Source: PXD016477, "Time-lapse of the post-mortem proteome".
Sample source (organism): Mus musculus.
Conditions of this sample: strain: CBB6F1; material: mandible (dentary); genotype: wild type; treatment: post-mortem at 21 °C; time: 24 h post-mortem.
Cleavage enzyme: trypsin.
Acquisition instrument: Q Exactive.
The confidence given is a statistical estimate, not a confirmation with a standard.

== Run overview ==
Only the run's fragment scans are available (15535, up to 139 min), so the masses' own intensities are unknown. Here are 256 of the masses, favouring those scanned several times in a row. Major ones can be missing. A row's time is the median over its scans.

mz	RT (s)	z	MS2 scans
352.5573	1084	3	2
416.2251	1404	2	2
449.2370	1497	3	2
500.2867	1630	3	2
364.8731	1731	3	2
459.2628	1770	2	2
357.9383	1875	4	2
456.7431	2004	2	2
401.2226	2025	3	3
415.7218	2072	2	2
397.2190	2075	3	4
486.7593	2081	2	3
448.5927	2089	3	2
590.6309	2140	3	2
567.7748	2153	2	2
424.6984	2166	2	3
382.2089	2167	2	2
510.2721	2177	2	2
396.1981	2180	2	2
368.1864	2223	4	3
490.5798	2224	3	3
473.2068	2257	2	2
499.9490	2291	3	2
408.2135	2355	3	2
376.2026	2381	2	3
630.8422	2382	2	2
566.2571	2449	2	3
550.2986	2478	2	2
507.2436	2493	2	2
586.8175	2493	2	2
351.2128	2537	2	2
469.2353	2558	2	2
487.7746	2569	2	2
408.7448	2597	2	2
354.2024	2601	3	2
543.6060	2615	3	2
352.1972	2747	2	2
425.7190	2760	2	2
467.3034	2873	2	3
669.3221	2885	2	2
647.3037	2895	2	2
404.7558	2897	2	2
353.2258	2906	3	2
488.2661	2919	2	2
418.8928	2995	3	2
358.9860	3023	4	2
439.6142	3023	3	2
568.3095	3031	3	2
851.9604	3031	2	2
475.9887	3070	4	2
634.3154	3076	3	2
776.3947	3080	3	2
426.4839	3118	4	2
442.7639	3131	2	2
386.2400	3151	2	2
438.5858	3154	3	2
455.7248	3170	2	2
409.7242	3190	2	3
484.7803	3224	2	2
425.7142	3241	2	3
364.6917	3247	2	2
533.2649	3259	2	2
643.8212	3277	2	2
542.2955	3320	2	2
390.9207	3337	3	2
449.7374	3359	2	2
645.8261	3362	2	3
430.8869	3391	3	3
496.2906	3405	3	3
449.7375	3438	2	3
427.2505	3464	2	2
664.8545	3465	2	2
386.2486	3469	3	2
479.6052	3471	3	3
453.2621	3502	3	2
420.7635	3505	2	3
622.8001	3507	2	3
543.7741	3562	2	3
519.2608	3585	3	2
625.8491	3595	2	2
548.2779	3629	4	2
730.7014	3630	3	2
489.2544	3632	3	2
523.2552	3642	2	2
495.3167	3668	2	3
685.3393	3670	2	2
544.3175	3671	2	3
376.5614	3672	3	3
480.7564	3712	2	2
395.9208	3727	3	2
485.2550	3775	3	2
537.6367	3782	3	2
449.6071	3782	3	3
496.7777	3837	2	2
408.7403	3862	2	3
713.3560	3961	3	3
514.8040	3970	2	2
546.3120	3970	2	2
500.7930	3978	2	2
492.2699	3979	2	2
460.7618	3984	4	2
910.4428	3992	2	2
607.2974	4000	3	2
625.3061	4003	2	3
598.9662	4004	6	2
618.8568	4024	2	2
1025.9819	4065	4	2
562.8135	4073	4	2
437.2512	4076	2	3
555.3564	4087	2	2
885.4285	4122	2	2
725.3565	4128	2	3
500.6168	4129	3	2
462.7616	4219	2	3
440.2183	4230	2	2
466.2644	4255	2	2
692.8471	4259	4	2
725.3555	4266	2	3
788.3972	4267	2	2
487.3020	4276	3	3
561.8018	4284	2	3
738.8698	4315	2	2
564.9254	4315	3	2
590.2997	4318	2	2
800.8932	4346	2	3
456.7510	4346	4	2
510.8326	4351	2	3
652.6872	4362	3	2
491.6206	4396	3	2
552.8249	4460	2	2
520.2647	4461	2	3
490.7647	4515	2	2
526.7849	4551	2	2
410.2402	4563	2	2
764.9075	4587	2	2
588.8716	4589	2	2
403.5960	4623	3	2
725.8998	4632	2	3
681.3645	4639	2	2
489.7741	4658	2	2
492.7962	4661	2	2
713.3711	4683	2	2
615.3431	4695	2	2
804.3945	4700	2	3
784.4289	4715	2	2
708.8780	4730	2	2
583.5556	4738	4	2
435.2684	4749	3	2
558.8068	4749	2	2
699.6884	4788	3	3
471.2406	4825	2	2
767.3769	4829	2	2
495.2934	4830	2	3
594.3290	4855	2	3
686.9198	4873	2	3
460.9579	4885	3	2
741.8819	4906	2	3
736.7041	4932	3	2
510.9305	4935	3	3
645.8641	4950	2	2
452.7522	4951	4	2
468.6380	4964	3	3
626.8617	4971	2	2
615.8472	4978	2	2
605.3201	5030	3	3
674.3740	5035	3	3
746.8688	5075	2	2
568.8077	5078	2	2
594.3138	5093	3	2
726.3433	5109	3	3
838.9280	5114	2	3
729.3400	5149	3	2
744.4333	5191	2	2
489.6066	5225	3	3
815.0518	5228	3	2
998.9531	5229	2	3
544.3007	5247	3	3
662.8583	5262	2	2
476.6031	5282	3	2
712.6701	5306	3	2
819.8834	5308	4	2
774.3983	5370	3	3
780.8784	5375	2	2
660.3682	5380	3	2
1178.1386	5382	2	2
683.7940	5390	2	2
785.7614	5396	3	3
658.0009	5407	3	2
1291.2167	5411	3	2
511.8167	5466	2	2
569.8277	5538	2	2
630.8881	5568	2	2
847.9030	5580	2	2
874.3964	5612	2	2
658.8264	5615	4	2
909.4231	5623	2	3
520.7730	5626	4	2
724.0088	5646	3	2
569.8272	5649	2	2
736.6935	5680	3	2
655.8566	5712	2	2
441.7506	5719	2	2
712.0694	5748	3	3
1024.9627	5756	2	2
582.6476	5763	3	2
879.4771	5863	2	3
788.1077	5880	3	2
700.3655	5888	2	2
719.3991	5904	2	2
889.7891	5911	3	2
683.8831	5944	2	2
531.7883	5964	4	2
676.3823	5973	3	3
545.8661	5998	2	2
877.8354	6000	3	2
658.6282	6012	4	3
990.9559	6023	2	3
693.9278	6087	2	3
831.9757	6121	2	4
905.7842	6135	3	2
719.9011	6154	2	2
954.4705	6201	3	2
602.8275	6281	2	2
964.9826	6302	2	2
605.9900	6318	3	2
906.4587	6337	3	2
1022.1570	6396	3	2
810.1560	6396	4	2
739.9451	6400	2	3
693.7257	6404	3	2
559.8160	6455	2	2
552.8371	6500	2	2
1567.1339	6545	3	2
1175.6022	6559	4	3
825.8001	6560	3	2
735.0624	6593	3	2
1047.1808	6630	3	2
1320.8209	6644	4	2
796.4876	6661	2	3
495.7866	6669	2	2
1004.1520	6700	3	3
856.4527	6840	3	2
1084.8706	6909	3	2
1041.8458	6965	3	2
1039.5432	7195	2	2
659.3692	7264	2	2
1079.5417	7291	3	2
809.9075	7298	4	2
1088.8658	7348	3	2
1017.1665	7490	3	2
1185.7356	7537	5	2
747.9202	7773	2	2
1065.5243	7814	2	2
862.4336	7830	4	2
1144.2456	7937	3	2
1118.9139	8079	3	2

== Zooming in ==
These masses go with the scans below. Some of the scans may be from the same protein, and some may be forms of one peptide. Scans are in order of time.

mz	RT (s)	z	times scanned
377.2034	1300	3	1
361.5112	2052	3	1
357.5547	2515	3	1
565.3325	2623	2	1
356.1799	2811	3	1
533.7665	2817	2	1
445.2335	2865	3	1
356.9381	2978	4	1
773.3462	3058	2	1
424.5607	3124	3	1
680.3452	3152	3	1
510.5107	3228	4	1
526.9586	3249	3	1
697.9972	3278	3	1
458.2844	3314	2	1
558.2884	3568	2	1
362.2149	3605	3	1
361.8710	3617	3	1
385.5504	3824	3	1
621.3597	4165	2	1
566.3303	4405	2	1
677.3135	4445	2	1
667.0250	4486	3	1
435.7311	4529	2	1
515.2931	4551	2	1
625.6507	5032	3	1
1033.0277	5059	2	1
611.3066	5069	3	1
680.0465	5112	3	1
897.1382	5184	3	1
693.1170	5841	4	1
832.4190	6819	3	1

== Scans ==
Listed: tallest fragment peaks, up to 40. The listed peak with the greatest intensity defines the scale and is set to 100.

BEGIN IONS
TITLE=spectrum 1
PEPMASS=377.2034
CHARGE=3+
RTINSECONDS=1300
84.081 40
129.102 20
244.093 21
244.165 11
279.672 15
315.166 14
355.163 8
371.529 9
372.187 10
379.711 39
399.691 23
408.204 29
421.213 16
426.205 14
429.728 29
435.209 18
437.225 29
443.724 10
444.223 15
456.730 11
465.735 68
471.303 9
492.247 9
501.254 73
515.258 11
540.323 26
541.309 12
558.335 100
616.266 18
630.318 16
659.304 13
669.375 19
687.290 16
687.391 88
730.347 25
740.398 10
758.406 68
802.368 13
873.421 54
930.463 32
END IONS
Proposed sequence: KAGDAESRAPK (confidence 0.99)
Peaks accounted for: 244.165 -> y2 | 471.303 -> y4 | 558.335 -> y5 | 279.672 -> y5^2+ | 379.711 -> y7^2+ | 437.225 -> y8^2+ | 930.463 -> y9 | 465.735 -> y9^2+ | 501.254 -> y10^2+ | 372.187 -> b4 | 659.304 -> b7 | 408.204 -> b8^2+ | 443.724 -> b9^2+ | 492.247 -> b10^2+ | 129.102 -> y1-H2O | 540.323 -> y5-H2O | 541.309 -> y5-NH3 | 740.398 -> y7-H2O | 456.730 -> y9-H2O^2+ | 355.163 -> b4-NH3 | 399.691 -> b8-NH3^2+ | 435.209 -> b9-NH3^2+ | 371.529 -> prec-NH3^3+ | 244.093 -> internal AGD | 444.223 -> internal AESR | 84.081 -> immonium K-NH3

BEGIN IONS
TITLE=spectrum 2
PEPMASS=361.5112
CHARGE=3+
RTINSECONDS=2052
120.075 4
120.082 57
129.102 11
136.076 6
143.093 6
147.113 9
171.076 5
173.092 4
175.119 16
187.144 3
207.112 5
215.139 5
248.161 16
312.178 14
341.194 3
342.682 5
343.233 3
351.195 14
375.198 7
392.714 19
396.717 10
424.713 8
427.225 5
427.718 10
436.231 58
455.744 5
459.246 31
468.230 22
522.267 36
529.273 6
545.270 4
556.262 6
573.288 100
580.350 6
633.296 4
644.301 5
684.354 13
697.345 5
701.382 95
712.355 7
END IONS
Proposed sequence: FSM[+15.9949]KNFHR (confidence 0.99)
Peaks accounted for: 175.119 -> y1 | 312.178 -> y2 | 459.246 -> y3 | 573.288 -> y4 | 701.382 -> y5 | 351.195 -> y5^2+ | 424.713 -> y6^2+ | 468.230 -> y7^2+ | 556.262 -> y4-NH3 | 684.354 -> y5-NH3 | 342.682 -> y5-NH3^2+ | 392.714 -> y6-CH4SO^2+ | 436.231 -> y7-CH4SO^2+ | 207.112 -> a2 | 120.082 -> immonium F

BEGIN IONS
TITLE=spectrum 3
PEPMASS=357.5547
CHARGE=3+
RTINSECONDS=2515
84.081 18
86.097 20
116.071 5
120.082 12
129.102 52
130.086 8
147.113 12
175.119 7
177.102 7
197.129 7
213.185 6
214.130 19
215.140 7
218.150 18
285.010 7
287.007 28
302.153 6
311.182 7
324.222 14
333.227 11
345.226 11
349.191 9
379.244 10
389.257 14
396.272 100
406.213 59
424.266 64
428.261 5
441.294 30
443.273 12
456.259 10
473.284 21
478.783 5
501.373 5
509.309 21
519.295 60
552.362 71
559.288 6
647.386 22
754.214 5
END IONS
Proposed sequence: RGPIKLGMAK (confidence 0.99)
Peaks accounted for: 147.113 -> y1 | 218.150 -> y2 | 349.191 -> y3 | 406.213 -> y4 | 519.295 -> y5 | 647.386 -> y6 | 214.130 -> b2 | 311.182 -> b3 | 424.266 -> b4 | 552.362 -> b5 | 333.227 -> b6^2+ | 129.102 -> y1-H2O | 130.086 -> y1-NH3 | 324.222 -> b6-H2O^2+ | 396.272 -> a4 | 302.153 -> internal LGM | 84.081 -> immonium K-NH3 | 86.097 -> immonium L/I

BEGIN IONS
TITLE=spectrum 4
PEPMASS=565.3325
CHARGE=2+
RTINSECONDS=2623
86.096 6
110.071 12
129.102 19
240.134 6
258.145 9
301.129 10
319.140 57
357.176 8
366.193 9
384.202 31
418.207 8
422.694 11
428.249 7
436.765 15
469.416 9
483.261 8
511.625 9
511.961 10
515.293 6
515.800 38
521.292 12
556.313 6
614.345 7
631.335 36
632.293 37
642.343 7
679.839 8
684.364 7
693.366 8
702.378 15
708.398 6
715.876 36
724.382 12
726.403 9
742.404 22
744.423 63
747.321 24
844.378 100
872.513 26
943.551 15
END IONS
Proposed sequence: VSAKIDQLQK (confidence 0.99)
Peaks accounted for: 631.335 -> y5 | 744.423 -> y6 | 872.513 -> y7 | 436.765 -> y7^2+ | 943.551 -> y8 | 515.800 -> y9^2+ | 258.145 -> b3 | 614.345 -> b6 | 742.404 -> b7 | 428.249 -> b8^2+ | 129.102 -> y1-H2O | 726.403 -> y6-H2O | 240.134 -> b3-H2O | 357.176 -> internal IDQ | 86.096 -> immonium L/I

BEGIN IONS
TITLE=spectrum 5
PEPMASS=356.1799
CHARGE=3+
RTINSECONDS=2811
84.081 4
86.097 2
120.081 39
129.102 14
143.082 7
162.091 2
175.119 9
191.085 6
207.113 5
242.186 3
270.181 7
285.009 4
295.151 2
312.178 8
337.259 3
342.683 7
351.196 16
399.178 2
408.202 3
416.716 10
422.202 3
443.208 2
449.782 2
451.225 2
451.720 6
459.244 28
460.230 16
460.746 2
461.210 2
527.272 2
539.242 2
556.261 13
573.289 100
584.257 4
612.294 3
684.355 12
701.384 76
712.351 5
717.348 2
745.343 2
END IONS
Relative to scan 2, this peptide measures about 15.99 Da lighter. The peaks in common include that scan's y1, y2, y3, y4, y5 and y5^2+. Shifted by that mass, divided by the ion's charge: scan 2's y6^2+ to 416.716, y7^2+ to 460.230.
Proposed sequence: FSMKNFHR (confidence 0.99)
Peaks accounted for: 175.119 -> y1 | 312.178 -> y2 | 459.244 -> y3 | 573.289 -> y4 | 701.384 -> y5 | 351.196 -> y5^2+ | 416.716 -> y6^2+ | 460.230 -> y7^2+ | 295.151 -> y2-NH3 | 556.261 -> y4-NH3 | 684.355 -> y5-NH3 | 342.683 -> y5-NH3^2+ | 408.202 -> y6-NH3^2+ | 451.225 -> y7-H2O^2+ | 451.720 -> y7-NH3^2+ | 207.113 -> a2 | 399.178 -> internal NFH | 527.272 -> internal KNFH | 84.081 -> immonium K-NH3 | 120.081 -> immonium F

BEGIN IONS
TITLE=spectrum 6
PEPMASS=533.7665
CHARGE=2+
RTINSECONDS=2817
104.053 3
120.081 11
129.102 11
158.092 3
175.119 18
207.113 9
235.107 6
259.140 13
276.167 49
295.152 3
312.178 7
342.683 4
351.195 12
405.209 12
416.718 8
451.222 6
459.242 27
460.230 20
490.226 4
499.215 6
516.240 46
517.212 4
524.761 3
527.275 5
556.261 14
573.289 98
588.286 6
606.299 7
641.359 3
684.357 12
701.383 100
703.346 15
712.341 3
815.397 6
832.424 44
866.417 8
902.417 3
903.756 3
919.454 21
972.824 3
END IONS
The same neutral mass as scan 5, at another charge and at about the same time. Shared peaks include scan 5's y1, y2, y3, y4, y5, y5^2+, y6^2+ and y7^2+.
Proposed sequence: FSMKNFHR (confidence 0.99)
Peaks accounted for: 175.119 -> y1 | 312.178 -> y2 | 459.242 -> y3 | 573.289 -> y4 | 701.383 -> y5 | 351.195 -> y5^2+ | 832.424 -> y6 | 416.718 -> y6^2+ | 919.454 -> y7 | 460.230 -> y7^2+ | 235.107 -> b2 | 158.092 -> y1-NH3 | 295.152 -> y2-NH3 | 556.261 -> y4-NH3 | 684.357 -> y5-NH3 | 342.683 -> y5-NH3^2+ | 815.397 -> y6-NH3 | 451.222 -> y7-H2O^2+ | 207.113 -> a2 | 524.761 -> prec-H2O^2+ | 527.275 -> internal KNFH | 104.053 -> immonium M | 120.081 -> immonium F

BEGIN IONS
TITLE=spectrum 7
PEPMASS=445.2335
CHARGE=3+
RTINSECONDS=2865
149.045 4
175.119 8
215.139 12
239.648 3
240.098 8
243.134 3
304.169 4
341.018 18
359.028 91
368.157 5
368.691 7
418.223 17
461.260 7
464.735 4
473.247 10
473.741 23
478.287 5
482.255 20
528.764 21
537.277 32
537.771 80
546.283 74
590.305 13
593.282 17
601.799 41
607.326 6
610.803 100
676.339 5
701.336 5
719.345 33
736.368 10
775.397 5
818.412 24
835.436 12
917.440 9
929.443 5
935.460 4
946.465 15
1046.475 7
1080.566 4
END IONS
Proposed sequence: LEQQVEEFRR (confidence 0.99)
Peaks accounted for: 175.119 -> y1 | 478.287 -> y3 | 239.648 -> y3^2+ | 607.326 -> y4 | 304.169 -> y4^2+ | 736.368 -> y5 | 368.691 -> y5^2+ | 835.436 -> y6 | 418.223 -> y6^2+ | 482.255 -> y7^2+ | 546.283 -> y8^2+ | 610.803 -> y9^2+ | 243.134 -> b2 | 461.260 -> y3-NH3 | 590.305 -> y4-NH3 | 719.345 -> y5-NH3 | 818.412 -> y6-NH3 | 946.465 -> y7-NH3 | 473.247 -> y7-H2O^2+ | 473.741 -> y7-NH3^2+ | 537.277 -> y8-H2O^2+ | 537.771 -> y8-NH3^2+ | 601.799 -> y9-H2O^2+ | 215.139 -> a2

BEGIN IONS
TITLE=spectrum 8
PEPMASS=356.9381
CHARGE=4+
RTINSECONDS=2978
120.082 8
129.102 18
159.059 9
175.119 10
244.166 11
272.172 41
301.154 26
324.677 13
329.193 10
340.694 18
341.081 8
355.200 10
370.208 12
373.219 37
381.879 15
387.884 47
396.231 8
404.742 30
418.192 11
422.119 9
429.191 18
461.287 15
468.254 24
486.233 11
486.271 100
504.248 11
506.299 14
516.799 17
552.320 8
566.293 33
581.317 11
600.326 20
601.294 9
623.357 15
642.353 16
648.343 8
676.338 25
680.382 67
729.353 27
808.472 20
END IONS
Proposed sequence: NMEELKGHLTPR (confidence 0.99)
Peaks accounted for: 175.119 -> y1 | 272.172 -> y2 | 373.219 -> y3 | 623.357 -> y5 | 680.382 -> y6 | 340.694 -> y6^2+ | 808.472 -> y7 | 404.742 -> y7^2+ | 461.287 -> y8^2+ | 396.231 -> y7-NH3^2+ | 516.799 -> y9-H2O^2+ | 581.317 -> y10-H2O^2+

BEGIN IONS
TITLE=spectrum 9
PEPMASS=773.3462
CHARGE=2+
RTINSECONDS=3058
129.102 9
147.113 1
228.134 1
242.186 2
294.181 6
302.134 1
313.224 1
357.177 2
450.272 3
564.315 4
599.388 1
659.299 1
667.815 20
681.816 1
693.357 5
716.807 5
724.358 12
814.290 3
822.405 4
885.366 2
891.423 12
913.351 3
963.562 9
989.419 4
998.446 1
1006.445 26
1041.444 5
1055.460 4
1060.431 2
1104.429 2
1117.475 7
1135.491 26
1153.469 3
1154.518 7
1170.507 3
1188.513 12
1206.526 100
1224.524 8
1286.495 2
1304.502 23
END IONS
Proposed sequence: IKAEDS[+79.9663]EENGVFK (confidence 0.98)
Peaks accounted for: 147.113 -> y1 | 294.181 -> y2 | 450.272 -> y4 | 564.315 -> y5 | 693.357 -> y6 | 822.405 -> y7 | 1104.429 -> y9 | 1304.502 -> y11 | 716.807 -> y12^2+ | 242.186 -> b2 | 313.224 -> b3 | 129.102 -> y1-H2O | 891.423 -> y8-H3PO4 | 1006.445 -> y9-H3PO4 | 1135.491 -> y10-H3PO4 | 1206.526 -> y11-H3PO4 | 1286.495 -> y11-H2O | 667.815 -> y12-H3PO4^2+ | 998.446 -> b9-H3PO4 | 1055.460 -> b10-H3PO4 | 724.358 -> prec-H3PO4^2+

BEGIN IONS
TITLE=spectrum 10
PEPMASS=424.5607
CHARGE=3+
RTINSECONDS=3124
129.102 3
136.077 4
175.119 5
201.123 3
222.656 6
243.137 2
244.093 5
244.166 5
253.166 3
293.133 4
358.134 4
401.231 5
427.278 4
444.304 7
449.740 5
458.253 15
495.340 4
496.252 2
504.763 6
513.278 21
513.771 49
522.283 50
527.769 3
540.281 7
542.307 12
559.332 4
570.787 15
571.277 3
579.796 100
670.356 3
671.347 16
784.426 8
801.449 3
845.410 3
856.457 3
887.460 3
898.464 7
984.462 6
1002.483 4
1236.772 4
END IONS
Proposed sequence: IDQNLEDLRR (confidence 0.99)
Peaks accounted for: 175.119 -> y1 | 444.304 -> y3 | 222.656 -> y3^2+ | 559.332 -> y4 | 801.449 -> y6 | 401.231 -> y6^2+ | 458.253 -> y7^2+ | 522.283 -> y8^2+ | 579.796 -> y9^2+ | 427.278 -> y3-NH3 | 542.307 -> y4-NH3 | 670.356 -> y5-H2O | 671.347 -> y5-NH3 | 784.426 -> y6-NH3 | 898.464 -> y7-NH3 | 449.740 -> y7-NH3^2+ | 513.278 -> y8-H2O^2+ | 513.771 -> y8-NH3^2+ | 570.787 -> y9-H2O^2+ | 571.277 -> y9-NH3^2+ | 540.281 -> b9-H2O^2+ | 201.123 -> a2 | 244.093 -> internal DQ | 358.134 -> internal DQN

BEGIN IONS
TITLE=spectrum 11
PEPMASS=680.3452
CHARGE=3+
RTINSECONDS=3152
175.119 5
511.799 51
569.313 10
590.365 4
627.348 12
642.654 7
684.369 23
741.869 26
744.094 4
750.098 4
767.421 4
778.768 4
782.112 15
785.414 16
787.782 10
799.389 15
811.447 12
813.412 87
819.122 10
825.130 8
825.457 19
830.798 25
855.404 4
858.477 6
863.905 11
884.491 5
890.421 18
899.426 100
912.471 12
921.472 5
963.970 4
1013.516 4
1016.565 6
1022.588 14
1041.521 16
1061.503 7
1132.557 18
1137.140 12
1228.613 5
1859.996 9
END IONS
Proposed sequence: IKAEDSEEN[+0.9840]GVFKYRPR (confidence 0.90)
Peaks accounted for: 175.119 -> y1 | 1022.588 -> y8 | 511.799 -> y8^2+ | 569.313 -> y9^2+ | 741.869 -> y12^2+ | 799.389 -> y13^2+ | 863.905 -> y14^2+ | 899.426 -> y15^2+ | 642.654 -> y16^3+ | 890.421 -> y15-H2O^2+

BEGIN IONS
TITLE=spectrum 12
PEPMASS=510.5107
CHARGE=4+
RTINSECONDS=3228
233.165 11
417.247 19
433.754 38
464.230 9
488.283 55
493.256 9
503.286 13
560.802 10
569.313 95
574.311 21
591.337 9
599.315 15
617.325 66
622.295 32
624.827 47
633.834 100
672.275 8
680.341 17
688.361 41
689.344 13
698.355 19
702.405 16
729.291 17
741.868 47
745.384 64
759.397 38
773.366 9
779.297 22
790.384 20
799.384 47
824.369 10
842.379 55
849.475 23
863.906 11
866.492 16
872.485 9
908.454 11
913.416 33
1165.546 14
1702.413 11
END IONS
The same neutral mass as scan 11, at another charge. Shared peaks include scan 11's y9^2+, y12^2+, y13^2+ and y14^2+.
Proposed sequence: IKAEDSEEN[+0.9840]GVFKYRPR (confidence 0.95)
Peaks accounted for: 591.337 -> y4 | 866.492 -> y6 | 433.754 -> y6^2+ | 569.313 -> y9^2+ | 633.834 -> y10^2+ | 698.355 -> y11^2+ | 741.868 -> y12^2+ | 799.384 -> y13^2+ | 863.906 -> y14^2+ | 773.366 -> b7 | 574.311 -> y4-NH3 | 702.405 -> y5-NH3 | 849.475 -> y6-NH3 | 503.286 -> y8-NH3^2+ | 560.802 -> y9-NH3^2+ | 624.827 -> y10-H2O^2+ | 689.344 -> y11-H2O^2+ | 790.384 -> y13-H2O^2+ | 680.341 -> prec^3+

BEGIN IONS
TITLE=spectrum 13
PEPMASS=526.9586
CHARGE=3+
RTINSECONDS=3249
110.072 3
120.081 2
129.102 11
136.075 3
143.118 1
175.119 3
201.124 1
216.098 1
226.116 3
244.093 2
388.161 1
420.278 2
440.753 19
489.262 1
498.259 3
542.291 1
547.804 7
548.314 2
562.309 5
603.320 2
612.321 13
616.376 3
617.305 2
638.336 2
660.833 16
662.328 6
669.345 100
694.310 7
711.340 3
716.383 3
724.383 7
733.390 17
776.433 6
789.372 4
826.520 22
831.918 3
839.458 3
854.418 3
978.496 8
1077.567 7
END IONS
Proposed sequence: IKNEVDSTLTFRR (confidence 0.99)
Peaks accounted for: 175.119 -> y1 | 440.753 -> y7^2+ | 547.804 -> y9^2+ | 612.321 -> y10^2+ | 669.345 -> y11^2+ | 733.390 -> y12^2+ | 562.309 -> y4-NH3 | 776.433 -> y6-NH3 | 978.496 -> y8-NH3 | 489.262 -> y8-H2O^2+ | 1077.567 -> y9-NH3 | 603.320 -> y10-H2O^2+ | 660.833 -> y11-NH3^2+ | 724.383 -> y12-H2O^2+ | 542.291 -> b10-H2O^2+ | 216.098 -> internal NE-CO | 244.093 -> internal NE | 120.081 -> immonium F

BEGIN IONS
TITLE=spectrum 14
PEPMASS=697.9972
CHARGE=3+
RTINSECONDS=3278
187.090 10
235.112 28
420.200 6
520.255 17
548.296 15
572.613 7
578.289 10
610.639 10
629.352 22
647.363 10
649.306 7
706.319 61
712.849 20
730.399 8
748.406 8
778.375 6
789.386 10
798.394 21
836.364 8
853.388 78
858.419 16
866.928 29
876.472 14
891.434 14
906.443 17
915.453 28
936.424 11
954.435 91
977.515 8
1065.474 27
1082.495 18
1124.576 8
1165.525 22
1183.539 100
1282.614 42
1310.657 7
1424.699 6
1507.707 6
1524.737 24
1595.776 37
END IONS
Proposed sequence: MMPHANKVTQTFGENMQK (confidence 0.99)
Peaks accounted for: 520.255 -> y4 | 649.306 -> y5 | 706.319 -> y6 | 853.388 -> y7 | 954.435 -> y8 | 1082.495 -> y9 | 1183.539 -> y10 | 1282.614 -> y11 | 1524.737 -> y13 | 1595.776 -> y14 | 798.394 -> y14^2+ | 866.928 -> y15^2+ | 578.289 -> y15^3+ | 915.453 -> y16^2+ | 610.639 -> y16^3+ | 836.364 -> y7-NH3 | 936.424 -> y8-H2O | 1065.474 -> y9-NH3 | 1165.525 -> y10-H2O | 1507.707 -> y13-NH3 | 789.386 -> y14-H2O^2+ | 858.419 -> y15-NH3^2+ | 906.443 -> y16-H2O^2+ | 891.434 -> b8-H2O | 420.200 -> internal PHAN | 548.296 -> internal PHANK | 647.363 -> internal PHANKV

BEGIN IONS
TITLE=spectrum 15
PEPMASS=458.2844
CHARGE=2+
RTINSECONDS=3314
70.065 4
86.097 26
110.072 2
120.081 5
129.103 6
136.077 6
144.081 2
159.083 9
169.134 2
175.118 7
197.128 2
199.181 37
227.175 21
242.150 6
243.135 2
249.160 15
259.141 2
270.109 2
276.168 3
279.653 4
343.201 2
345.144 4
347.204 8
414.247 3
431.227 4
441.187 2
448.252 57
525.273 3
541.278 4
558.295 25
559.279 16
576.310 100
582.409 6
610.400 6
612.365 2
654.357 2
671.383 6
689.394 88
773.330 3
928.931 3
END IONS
Proposed sequence: LLIQTATR (confidence 0.99)
Peaks accounted for: 175.118 -> y1 | 276.168 -> y2 | 347.204 -> y3 | 448.252 -> y4 | 576.310 -> y5 | 689.394 -> y6 | 227.175 -> b2 | 259.141 -> y2-NH3 | 431.227 -> y4-NH3 | 558.295 -> y5-H2O | 559.279 -> y5-NH3 | 279.653 -> y5-H2O^2+ | 671.383 -> y6-H2O | 199.181 -> a2 | 242.150 -> internal IQ | 86.097 -> immonium L/I

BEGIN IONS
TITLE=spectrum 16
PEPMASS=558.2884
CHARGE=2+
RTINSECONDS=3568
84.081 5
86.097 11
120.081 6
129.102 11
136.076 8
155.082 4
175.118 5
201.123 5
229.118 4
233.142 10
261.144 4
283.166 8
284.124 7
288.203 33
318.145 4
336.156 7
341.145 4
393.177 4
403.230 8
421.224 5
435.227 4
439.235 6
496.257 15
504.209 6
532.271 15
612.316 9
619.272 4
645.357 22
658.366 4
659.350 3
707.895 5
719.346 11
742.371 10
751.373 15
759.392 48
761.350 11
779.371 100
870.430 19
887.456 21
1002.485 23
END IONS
Against scan 10, the neutral mass is about 156.10 Da lighter. Recurring here: that scan's y1. Shifted by that mass: scan 10's y3 to 288.203 (y2 here), y4 to 403.230 (y3 here), y6 to 645.357 (y5 here).
Proposed sequence: IDQNLEDLR (confidence 0.99)
Peaks accounted for: 175.118 -> y1 | 288.203 -> y2 | 403.230 -> y3 | 532.271 -> y4 | 645.357 -> y5 | 759.392 -> y6 | 887.456 -> y7 | 1002.485 -> y8 | 229.118 -> b2 | 742.371 -> y6-NH3 | 870.430 -> y7-NH3 | 435.227 -> y7-H2O^2+ | 201.123 -> a2 | 86.097 -> immonium L/I

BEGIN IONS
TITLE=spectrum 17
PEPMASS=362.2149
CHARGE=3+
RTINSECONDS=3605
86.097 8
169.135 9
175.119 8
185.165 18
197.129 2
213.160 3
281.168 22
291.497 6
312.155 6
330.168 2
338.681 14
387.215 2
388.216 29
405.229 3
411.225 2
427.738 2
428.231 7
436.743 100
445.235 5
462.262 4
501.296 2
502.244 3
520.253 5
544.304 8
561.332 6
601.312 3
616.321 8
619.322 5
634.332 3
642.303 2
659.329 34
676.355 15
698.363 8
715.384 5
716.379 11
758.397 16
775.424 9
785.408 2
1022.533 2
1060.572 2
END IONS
Proposed sequence: VIPVDVMRR (confidence 0.99)
Peaks accounted for: 175.119 -> y1 | 462.262 -> y3 | 561.332 -> y4 | 281.168 -> y4^2+ | 676.355 -> y5 | 338.681 -> y5^2+ | 775.424 -> y6 | 388.216 -> y6^2+ | 436.743 -> y7^2+ | 291.497 -> y7^3+ | 213.160 -> b2 | 445.235 -> y3-NH3 | 544.304 -> y4-NH3 | 659.329 -> y5-NH3 | 330.168 -> y5-NH3^2+ | 758.397 -> y6-NH3 | 427.738 -> y7-H2O^2+ | 428.231 -> y7-NH3^2+ | 185.165 -> a2 | 169.135 -> internal PV-CO | 197.129 -> internal PV | 312.155 -> internal PVD | 387.215 -> internal VMR | 411.225 -> internal PVDV | 502.244 -> internal DVMR | 698.363 -> internal PVDVMR | 86.097 -> immonium L/I

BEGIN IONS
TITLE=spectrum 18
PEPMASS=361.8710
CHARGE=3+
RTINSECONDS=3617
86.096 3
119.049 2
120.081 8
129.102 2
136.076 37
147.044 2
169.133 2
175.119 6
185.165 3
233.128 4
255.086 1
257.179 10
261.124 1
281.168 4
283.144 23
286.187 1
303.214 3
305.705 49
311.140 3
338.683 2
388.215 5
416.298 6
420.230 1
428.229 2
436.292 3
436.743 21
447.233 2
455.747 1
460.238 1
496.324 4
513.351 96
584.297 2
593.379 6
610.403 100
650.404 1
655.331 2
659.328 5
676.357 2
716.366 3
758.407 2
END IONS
Proposed sequence: YFYPPLKR (confidence 0.99)
Peaks accounted for: 175.119 -> y1 | 303.214 -> y2 | 416.298 -> y3 | 513.351 -> y4 | 257.179 -> y4^2+ | 610.403 -> y5 | 305.705 -> y5^2+ | 311.140 -> b2 | 286.187 -> y2-NH3 | 496.324 -> y4-NH3 | 593.379 -> y5-NH3 | 283.144 -> a2 | 233.128 -> internal YP-CO | 261.124 -> internal YP | 436.292 -> internal PPLK | 86.096 -> immonium L/I | 120.081 -> immonium F | 136.076 -> immonium Y

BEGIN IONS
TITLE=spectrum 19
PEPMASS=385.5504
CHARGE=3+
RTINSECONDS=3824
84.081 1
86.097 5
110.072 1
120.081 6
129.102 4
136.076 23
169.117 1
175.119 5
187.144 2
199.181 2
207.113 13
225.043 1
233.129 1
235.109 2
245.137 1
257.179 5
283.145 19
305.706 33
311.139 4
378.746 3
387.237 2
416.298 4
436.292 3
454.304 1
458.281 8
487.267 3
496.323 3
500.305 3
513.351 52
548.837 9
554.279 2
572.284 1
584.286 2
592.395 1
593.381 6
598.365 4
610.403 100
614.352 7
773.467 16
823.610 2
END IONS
Compared with scan 18, the neutral mass is about 71.04 Da heavier. The peaks in common include scan 18's y1, y3, y4, y4^2+, y5 and y5^2+.
Proposed sequence: AYFYPPLKR (confidence 0.99)
Peaks accounted for: 175.119 -> y1 | 416.298 -> y3 | 513.351 -> y4 | 257.179 -> y4^2+ | 610.403 -> y5 | 305.706 -> y5^2+ | 773.467 -> y6 | 387.237 -> y6^2+ | 235.109 -> b2 | 496.323 -> y4-NH3 | 593.381 -> y5-NH3 | 207.113 -> a2 | 283.145 -> internal YF-CO | 311.139 -> internal YF | 436.292 -> internal PPLK | 84.081 -> immonium K-NH3 | 86.097 -> immonium L/I | 120.081 -> immonium F | 136.076 -> immonium Y

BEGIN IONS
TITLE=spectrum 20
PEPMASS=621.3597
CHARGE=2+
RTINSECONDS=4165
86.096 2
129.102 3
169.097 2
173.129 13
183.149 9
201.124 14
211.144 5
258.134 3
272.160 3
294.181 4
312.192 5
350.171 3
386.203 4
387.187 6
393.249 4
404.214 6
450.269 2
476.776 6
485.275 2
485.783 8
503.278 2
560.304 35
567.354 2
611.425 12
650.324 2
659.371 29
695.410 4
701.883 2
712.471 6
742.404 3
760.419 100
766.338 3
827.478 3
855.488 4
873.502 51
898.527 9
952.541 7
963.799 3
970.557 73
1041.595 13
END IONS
Proposed sequence: SLAPLTVGVQEK (confidence 0.99)
Peaks accounted for: 404.214 -> y3 | 503.278 -> y4 | 560.304 -> y5 | 659.371 -> y6 | 760.419 -> y7 | 873.502 -> y8 | 970.557 -> y9 | 485.783 -> y9^2+ | 1041.595 -> y10 | 201.124 -> b2 | 272.160 -> b3 | 129.102 -> y1-H2O | 386.203 -> y3-H2O | 387.187 -> y3-NH3 | 485.275 -> y4-H2O | 742.404 -> y7-H2O | 855.488 -> y8-H2O | 952.541 -> y9-H2O | 476.776 -> y9-H2O^2+ | 173.129 -> a2 | 169.097 -> internal AP | 183.149 -> internal PL-CO | 211.144 -> internal PL | 294.181 -> internal PLT-H2O | 312.192 -> internal PLT | 567.354 -> internal PLTVGV | 86.096 -> immonium L/I

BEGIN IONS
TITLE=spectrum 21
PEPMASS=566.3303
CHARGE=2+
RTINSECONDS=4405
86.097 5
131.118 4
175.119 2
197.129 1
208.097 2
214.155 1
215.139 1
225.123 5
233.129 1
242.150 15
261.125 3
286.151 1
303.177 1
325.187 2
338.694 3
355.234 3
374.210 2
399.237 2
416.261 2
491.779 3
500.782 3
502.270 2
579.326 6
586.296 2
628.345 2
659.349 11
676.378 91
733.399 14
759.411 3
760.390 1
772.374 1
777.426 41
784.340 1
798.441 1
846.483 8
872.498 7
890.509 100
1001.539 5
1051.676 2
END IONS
Proposed sequence: LQLTPYIQR (confidence 0.99)
Peaks accounted for: 175.119 -> y1 | 303.177 -> y2 | 416.261 -> y3 | 579.326 -> y4 | 676.378 -> y5 | 338.694 -> y5^2+ | 777.426 -> y6 | 890.509 -> y7 | 242.150 -> b2 | 355.234 -> b3 | 286.151 -> y2-NH3 | 399.237 -> y3-NH3 | 659.349 -> y5-NH3 | 759.411 -> y6-H2O | 872.498 -> y7-H2O | 1001.539 -> y8-NH3 | 500.782 -> y8-H2O^2+ | 225.123 -> b2-NH3 | 214.155 -> a2 | 197.129 -> internal LT-H2O | 215.139 -> internal LT | 233.129 -> internal PY-CO | 261.125 -> internal PY | 374.210 -> internal PYI | 86.097 -> immonium L/I

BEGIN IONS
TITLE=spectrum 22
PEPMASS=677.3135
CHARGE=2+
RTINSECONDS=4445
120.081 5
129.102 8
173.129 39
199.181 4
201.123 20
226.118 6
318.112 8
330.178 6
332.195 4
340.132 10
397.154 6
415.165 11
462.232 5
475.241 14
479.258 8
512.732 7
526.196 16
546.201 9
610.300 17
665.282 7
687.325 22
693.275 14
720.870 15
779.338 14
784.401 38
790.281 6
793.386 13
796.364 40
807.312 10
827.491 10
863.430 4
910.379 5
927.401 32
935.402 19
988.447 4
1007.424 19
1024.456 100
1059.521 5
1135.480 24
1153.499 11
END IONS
Proposed sequence: TVEPMGEMFNKA (confidence 0.99)
Peaks accounted for: 332.195 -> y3 | 479.258 -> y4 | 610.300 -> y5 | 796.364 -> y7 | 927.401 -> y8 | 1024.456 -> y9 | 512.732 -> y9^2+ | 1153.499 -> y10 | 201.123 -> b2 | 462.232 -> y4-NH3 | 779.338 -> y7-NH3 | 910.379 -> y8-NH3 | 1007.424 -> y9-NH3 | 1135.480 -> y10-H2O | 173.129 -> a2 | 318.112 -> internal MGE | 415.165 -> internal EPMG | 546.201 -> internal PMGEM | 693.275 -> internal PMGEMF | 120.081 -> immonium F

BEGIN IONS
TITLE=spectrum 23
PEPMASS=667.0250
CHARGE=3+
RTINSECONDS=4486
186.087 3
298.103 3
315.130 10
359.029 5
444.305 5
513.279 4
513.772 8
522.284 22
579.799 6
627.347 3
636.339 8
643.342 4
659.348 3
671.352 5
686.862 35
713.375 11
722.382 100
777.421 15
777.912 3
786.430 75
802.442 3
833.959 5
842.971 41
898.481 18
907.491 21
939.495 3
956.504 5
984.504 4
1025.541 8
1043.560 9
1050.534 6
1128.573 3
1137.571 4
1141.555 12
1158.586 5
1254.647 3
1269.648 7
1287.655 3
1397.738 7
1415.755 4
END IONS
Against scan 10, this peptide measures about 727.39 Da heavier. Recurring here: scan 10's y3, y8^2+ and y9^2+.
Proposed sequence: ANELKATIDQNLEDLRR (confidence 0.99)
Peaks accounted for: 444.305 -> y3 | 1043.560 -> y8 | 522.284 -> y8^2+ | 1158.586 -> y9 | 579.799 -> y9^2+ | 636.339 -> y10^2+ | 686.862 -> y11^2+ | 722.382 -> y12^2+ | 786.430 -> y13^2+ | 842.971 -> y14^2+ | 907.491 -> y15^2+ | 643.342 -> y16^3+ | 186.087 -> b2 | 315.130 -> b3 | 627.347 -> b6 | 956.504 -> b9 | 671.352 -> y5-NH3 | 898.481 -> y7-NH3 | 1025.541 -> y8-H2O | 513.279 -> y8-H2O^2+ | 513.772 -> y8-NH3^2+ | 1141.555 -> y9-NH3 | 1254.647 -> y10-NH3 | 713.375 -> y12-H2O^2+ | 777.421 -> y13-H2O^2+ | 777.912 -> y13-NH3^2+ | 833.959 -> y14-H2O^2+ | 298.103 -> b3-NH3

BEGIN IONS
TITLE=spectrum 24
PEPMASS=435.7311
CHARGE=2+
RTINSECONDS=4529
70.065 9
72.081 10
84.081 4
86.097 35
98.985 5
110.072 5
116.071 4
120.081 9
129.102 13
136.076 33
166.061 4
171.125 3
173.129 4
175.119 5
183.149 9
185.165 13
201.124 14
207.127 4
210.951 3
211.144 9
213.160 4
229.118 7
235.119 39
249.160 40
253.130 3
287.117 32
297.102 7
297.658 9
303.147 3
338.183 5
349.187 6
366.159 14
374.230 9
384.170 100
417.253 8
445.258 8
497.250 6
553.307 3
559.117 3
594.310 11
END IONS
Proposed sequence: IYPLPHM (confidence 0.90)
Peaks accounted for: 287.117 -> y2 | 384.170 -> y3 | 497.250 -> y4 | 594.310 -> y5 | 297.658 -> y5^2+ | 366.159 -> y3-H2O | 249.160 -> a2 | 183.149 -> internal PL-CO | 211.144 -> internal PL | 235.119 -> internal PH | 445.258 -> internal PLPH | 70.065 -> immonium P | 86.097 -> immonium L/I | 110.072 -> immonium H | 136.076 -> immonium Y

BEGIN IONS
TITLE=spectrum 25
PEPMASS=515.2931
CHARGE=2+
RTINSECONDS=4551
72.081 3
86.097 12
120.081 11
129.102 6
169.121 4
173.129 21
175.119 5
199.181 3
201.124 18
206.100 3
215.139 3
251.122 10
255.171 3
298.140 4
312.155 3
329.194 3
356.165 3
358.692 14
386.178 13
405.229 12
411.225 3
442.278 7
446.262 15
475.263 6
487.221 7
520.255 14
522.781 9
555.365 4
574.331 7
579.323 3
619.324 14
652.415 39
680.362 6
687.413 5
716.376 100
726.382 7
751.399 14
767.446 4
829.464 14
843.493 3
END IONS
Proposed sequence: TVIPVDVMR (confidence 0.99)
Peaks accounted for: 175.119 -> y1 | 405.229 -> y3 | 520.255 -> y4 | 619.324 -> y5 | 716.376 -> y6 | 358.692 -> y6^2+ | 829.464 -> y7 | 201.124 -> b2 | 173.129 -> a2 | 312.155 -> internal PVD | 411.225 -> internal PVDV | 72.081 -> immonium V | 86.097 -> immonium L/I

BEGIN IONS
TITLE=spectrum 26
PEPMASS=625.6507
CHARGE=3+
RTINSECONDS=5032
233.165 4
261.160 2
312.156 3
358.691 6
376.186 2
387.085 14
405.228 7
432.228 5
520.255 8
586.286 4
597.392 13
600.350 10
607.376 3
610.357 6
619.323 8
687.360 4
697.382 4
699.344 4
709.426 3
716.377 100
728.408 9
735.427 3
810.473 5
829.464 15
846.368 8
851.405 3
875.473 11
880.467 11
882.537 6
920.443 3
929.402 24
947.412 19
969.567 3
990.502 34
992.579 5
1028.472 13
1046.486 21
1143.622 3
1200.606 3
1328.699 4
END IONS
Relative to scan 25, this peptide measures about 845.36 Da heavier. Shared peaks include scan 25's y3, y4, y5, y6, y6^2+ and y7. Moved by the same mass: that scan's b2 to 1046.486 (b10 here).
Proposed sequence: AKGAEEMETVIPVDVMR (confidence 0.99)
Peaks accounted for: 405.228 -> y3 | 520.255 -> y4 | 619.323 -> y5 | 716.377 -> y6 | 358.691 -> y6^2+ | 829.464 -> y7 | 586.286 -> b6 | 846.368 -> b8 | 947.412 -> b9 | 1046.486 -> b10 | 699.344 -> y6-NH3 | 929.402 -> b9-H2O | 1028.472 -> b10-H2O | 312.156 -> internal PVD

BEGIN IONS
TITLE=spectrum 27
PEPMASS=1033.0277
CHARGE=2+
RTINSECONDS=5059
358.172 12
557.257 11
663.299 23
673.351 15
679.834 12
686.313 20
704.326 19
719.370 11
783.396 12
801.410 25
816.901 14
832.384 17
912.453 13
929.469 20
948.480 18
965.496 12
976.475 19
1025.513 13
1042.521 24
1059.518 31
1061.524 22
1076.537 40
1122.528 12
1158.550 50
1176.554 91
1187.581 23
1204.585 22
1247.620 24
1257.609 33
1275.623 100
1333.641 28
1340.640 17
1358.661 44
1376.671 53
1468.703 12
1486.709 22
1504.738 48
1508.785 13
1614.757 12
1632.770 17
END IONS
Proposed sequence: EAVEQFQKTDVTQQLSTL (confidence 0.99)
Peaks accounted for: 1508.785 -> y13 | 557.257 -> b5 | 704.326 -> b6 | 832.384 -> b7 | 1061.524 -> b9 | 1176.554 -> b10 | 1275.623 -> b11 | 1376.671 -> b12 | 1504.738 -> b13 | 816.901 -> b14^2+ | 686.313 -> b6-H2O | 1158.550 -> b10-H2O | 1257.609 -> b11-H2O | 1358.661 -> b12-H2O | 679.834 -> b12-H2O^2+ | 1486.709 -> b13-H2O | 1247.620 -> a11 | 358.172 -> internal TQQ

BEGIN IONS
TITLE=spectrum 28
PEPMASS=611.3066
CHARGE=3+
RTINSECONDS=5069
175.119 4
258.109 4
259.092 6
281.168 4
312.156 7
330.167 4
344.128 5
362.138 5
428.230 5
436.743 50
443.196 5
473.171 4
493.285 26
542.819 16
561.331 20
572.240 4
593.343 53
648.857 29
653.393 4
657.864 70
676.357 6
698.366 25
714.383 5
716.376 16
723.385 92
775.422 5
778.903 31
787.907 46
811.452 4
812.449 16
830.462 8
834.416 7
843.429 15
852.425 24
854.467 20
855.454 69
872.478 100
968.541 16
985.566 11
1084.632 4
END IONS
Relative to scan 17, the neutral mass is about 747.28 Da heavier. Recurring here: scan 17's y1, y4, y4^2+, y5, y6 and y7^2+.
Proposed sequence: GAEEMETVIPVDVMRR (confidence 0.99)
Peaks accounted for: 175.119 -> y1 | 561.331 -> y4 | 281.168 -> y4^2+ | 676.357 -> y5 | 775.422 -> y6 | 872.478 -> y7 | 436.743 -> y7^2+ | 985.566 -> y8 | 493.285 -> y8^2+ | 1084.632 -> y9 | 542.819 -> y9^2+ | 593.343 -> y10^2+ | 657.864 -> y11^2+ | 723.385 -> y12^2+ | 787.907 -> y13^2+ | 852.425 -> y14^2+ | 258.109 -> b3 | 330.167 -> y5-NH3^2+ | 854.467 -> y7-H2O | 855.454 -> y7-NH3 | 428.230 -> y7-NH3^2+ | 968.541 -> y8-NH3 | 648.857 -> y11-H2O^2+ | 714.383 -> y12-H2O^2+ | 778.903 -> y13-H2O^2+ | 843.429 -> y14-H2O^2+ | 259.092 -> internal EE | 312.156 -> internal PVD | 344.128 -> internal MET-H2O | 362.138 -> internal MET | 698.366 -> internal PVDVMR

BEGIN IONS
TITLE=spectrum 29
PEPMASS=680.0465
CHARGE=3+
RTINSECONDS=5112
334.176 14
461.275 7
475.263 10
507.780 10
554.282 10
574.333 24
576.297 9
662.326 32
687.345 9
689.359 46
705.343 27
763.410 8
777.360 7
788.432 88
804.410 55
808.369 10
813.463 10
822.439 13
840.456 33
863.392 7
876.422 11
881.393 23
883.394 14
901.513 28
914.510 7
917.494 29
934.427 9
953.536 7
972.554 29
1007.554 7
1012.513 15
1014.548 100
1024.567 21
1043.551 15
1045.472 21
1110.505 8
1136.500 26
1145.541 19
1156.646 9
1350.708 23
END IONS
Proposed sequence: IDQLQKNLAPLVEDVQSK (confidence 0.90)
Peaks accounted for: 461.275 -> y4 | 576.297 -> y5 | 705.343 -> y6 | 804.410 -> y7 | 917.494 -> y8 | 1014.548 -> y9 | 507.780 -> y9^2+ | 840.456 -> b7 | 953.536 -> b8 | 1024.567 -> b9 | 822.439 -> b7-H2O | 1007.554 -> b9-NH3 | 554.282 -> internal PLVED

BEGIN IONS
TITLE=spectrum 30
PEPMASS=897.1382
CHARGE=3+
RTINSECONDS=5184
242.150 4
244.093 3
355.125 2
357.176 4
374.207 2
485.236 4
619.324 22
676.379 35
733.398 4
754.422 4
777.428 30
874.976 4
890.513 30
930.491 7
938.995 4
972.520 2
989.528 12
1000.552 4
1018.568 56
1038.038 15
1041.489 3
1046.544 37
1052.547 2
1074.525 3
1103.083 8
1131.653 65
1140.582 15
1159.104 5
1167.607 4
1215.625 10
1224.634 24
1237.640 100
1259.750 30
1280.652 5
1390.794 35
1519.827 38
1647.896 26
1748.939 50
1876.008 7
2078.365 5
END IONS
Relative to scan 21, this peptide measures about 1557.75 Da heavier. Shared peaks include that scan's b2, y5, y6 and y7.
Proposed sequence: LQDQINTQTQEMKLQLTPYIQR (confidence 0.99)
Peaks accounted for: 676.379 -> y5 | 777.428 -> y6 | 890.513 -> y7 | 1018.568 -> y8 | 1131.653 -> y9 | 1259.750 -> y10 | 1390.794 -> y11 | 1519.827 -> y12 | 1647.896 -> y13 | 1748.939 -> y14 | 874.976 -> y14^2+ | 938.995 -> y15^2+ | 989.528 -> y16^2+ | 1046.544 -> y17^2+ | 1103.083 -> y18^2+ | 1224.634 -> y20^2+ | 242.150 -> b2 | 357.176 -> b3 | 485.236 -> b4 | 1000.552 -> y8-H2O | 930.491 -> y15-NH3^2+ | 1038.038 -> y17-NH3^2+ | 1215.625 -> y20-H2O^2+ | 244.093 -> internal QD | 374.207 -> internal PYI

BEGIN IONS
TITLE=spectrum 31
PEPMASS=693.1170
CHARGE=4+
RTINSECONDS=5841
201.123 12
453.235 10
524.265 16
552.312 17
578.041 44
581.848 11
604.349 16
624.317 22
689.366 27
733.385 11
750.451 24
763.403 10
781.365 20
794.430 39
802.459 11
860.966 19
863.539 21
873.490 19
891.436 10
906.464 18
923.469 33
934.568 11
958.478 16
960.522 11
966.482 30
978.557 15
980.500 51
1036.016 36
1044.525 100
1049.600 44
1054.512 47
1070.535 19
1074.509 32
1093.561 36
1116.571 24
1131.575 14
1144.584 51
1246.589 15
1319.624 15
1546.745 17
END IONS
Proposed sequence: SLAPLTVGVQEKLNHQMEGLAFQMK (confidence 0.90)
Peaks accounted for: 624.317 -> y5 | 794.430 -> y7 | 923.469 -> y8 | 1054.512 -> y9 | 1319.624 -> y11 | 1546.745 -> y13 | 966.482 -> y16^2+ | 1044.525 -> y18^2+ | 1144.584 -> y20^2+ | 763.403 -> y20^3+ | 201.123 -> b2 | 453.235 -> y8-H2O^2+ | 1036.016 -> y18-NH3^2+

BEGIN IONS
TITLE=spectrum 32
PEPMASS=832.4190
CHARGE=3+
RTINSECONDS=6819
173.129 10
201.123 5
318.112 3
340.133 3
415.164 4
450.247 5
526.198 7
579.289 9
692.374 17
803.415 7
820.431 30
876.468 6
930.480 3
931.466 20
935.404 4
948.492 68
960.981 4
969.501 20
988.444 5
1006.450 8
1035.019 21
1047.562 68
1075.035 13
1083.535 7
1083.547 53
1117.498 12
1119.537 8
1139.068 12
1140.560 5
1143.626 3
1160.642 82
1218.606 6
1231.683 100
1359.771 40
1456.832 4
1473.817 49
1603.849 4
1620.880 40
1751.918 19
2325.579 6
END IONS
Against scan 22, this peptide measures about 1141.62 Da heavier. Shared peaks include that scan's b2. Moved by the same mass, divided by the ion's charge: scan 22's y3 to 1473.817 (y12 here), y4 to 1620.880 (y13 here), y5 to 1751.918 (y14 here), y9^2+ to 1083.547 (y18^2+ here).
Proposed sequence: TVEPMGEMFNKALVQQLEQFR (confidence 0.99)
Peaks accounted for: 450.247 -> y3 | 579.289 -> y4 | 692.374 -> y5 | 820.431 -> y6 | 948.492 -> y7 | 1047.562 -> y8 | 1160.642 -> y9 | 1231.683 -> y10 | 1359.771 -> y11 | 1473.817 -> y12 | 1620.880 -> y13 | 1751.918 -> y14 | 876.468 -> y14^2+ | 969.501 -> y16^2+ | 1035.019 -> y17^2+ | 1083.547 -> y18^2+ | 201.123 -> b2 | 930.480 -> y7-H2O | 931.466 -> y7-NH3 | 1143.626 -> y9-NH3 | 1603.849 -> y13-NH3 | 960.981 -> y16-NH3^2+ | 1075.035 -> y18-NH3^2+ | 1139.068 -> y19-H2O^2+ | 173.129 -> a2 | 318.112 -> internal MGE | 415.164 -> internal EPMG

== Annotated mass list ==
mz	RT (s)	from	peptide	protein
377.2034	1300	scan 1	KAGDAESRAPK	Ibsp
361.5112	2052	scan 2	FSM[+15.9949]KNFHR	Ibsp
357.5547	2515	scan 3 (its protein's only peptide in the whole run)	RGPIKLGMAK	Dync1i2 (rests on one peptide)
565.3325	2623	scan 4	VSAKIDQLQK	Apoa4
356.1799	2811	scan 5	FSMKNFHR	Ibsp
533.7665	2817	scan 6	FSMKNFHR	Ibsp
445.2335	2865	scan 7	LEQQVEEFRR	Apoa4
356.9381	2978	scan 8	NMEELKGHLTPR	Apoa4
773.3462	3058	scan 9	IKAEDS[+79.9663]EENGVFK	Ibsp
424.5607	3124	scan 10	IDQNLEDLRR	Apoa4
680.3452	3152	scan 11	IKAEDSEEN[+0.9840]GVFKYRPR	Ibsp
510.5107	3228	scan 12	IKAEDSEEN[+0.9840]GVFKYRPR	Ibsp
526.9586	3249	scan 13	IKNEVDSTLTFRR	Sdhb
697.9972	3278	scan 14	MMPHANKVTQTFGENMQK	Apoa4
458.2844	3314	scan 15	LLIQTATR	Nucb1
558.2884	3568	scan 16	IDQNLEDLR	Apoa4
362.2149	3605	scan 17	VIPVDVMRR	Park7
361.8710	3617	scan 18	YFYPPLKR	Ibsp
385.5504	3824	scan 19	AYFYPPLKR	Ibsp
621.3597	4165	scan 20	SLAPLTVGVQEK	Apoa4
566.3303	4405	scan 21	LQLTPYIQR	Apoa4
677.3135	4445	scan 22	TVEPMGEMFNKA	Apoa4
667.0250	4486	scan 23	ANELKATIDQNLEDLRR	Apoa4
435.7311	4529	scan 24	IYPLPHM	Sdhb
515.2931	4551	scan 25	TVIPVDVMR	Park7
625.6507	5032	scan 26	AKGAEEMETVIPVDVMR	Park7
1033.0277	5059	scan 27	EAVEQFQKTDVTQQLSTL	Apoa4
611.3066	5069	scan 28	GAEEMETVIPVDVMRR	Park7
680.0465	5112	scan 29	IDQLQKNLAPLVEDVQSK	Apoa4
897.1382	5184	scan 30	LQDQINTQTQEMKLQLTPYIQR	Apoa4
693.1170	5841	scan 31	SLAPLTVGVQEKLNHQMEGLAFQMK	Apoa4
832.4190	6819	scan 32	TVEPMGEMFNKALVQQLEQFR	Apoa4

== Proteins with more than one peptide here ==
- Scans 1, 2, 5, 6, 9, 11, 12, 18 and 19: 6 peptides of Integrin-binding sialoprotein (Ibsp, Q61711). These scans cover residues 17-24, 26-42, 49-57 and 141-151 of its 324 residues.
- Scans 4, 7, 8, 10, 14, 16, 20, 21, 22, 23, 27, 29, 30, 31 and 32: 15 peptides of Apolipoprotein A-IV (Apoa4, P06728). These scans cover residues 44-61, 113-130, 142-163, 193-246, 256-277 and 296-326 of its 395 residues.
- Scans 13 and 24: 2 peptides of Succinate dehydrogenase [ubiquinone] iron-sulfur subunit, mitochondrial (Sdhb, Q9CQA3). These scans cover residues 81-93 and 129-135 of its 282 residues.
- Scans 17, 25, 26 and 28: 4 peptides of Parkinson disease protein 7 homolog (Park7, Q99LX0). These scans cover residues 11-28 of its 189 residues.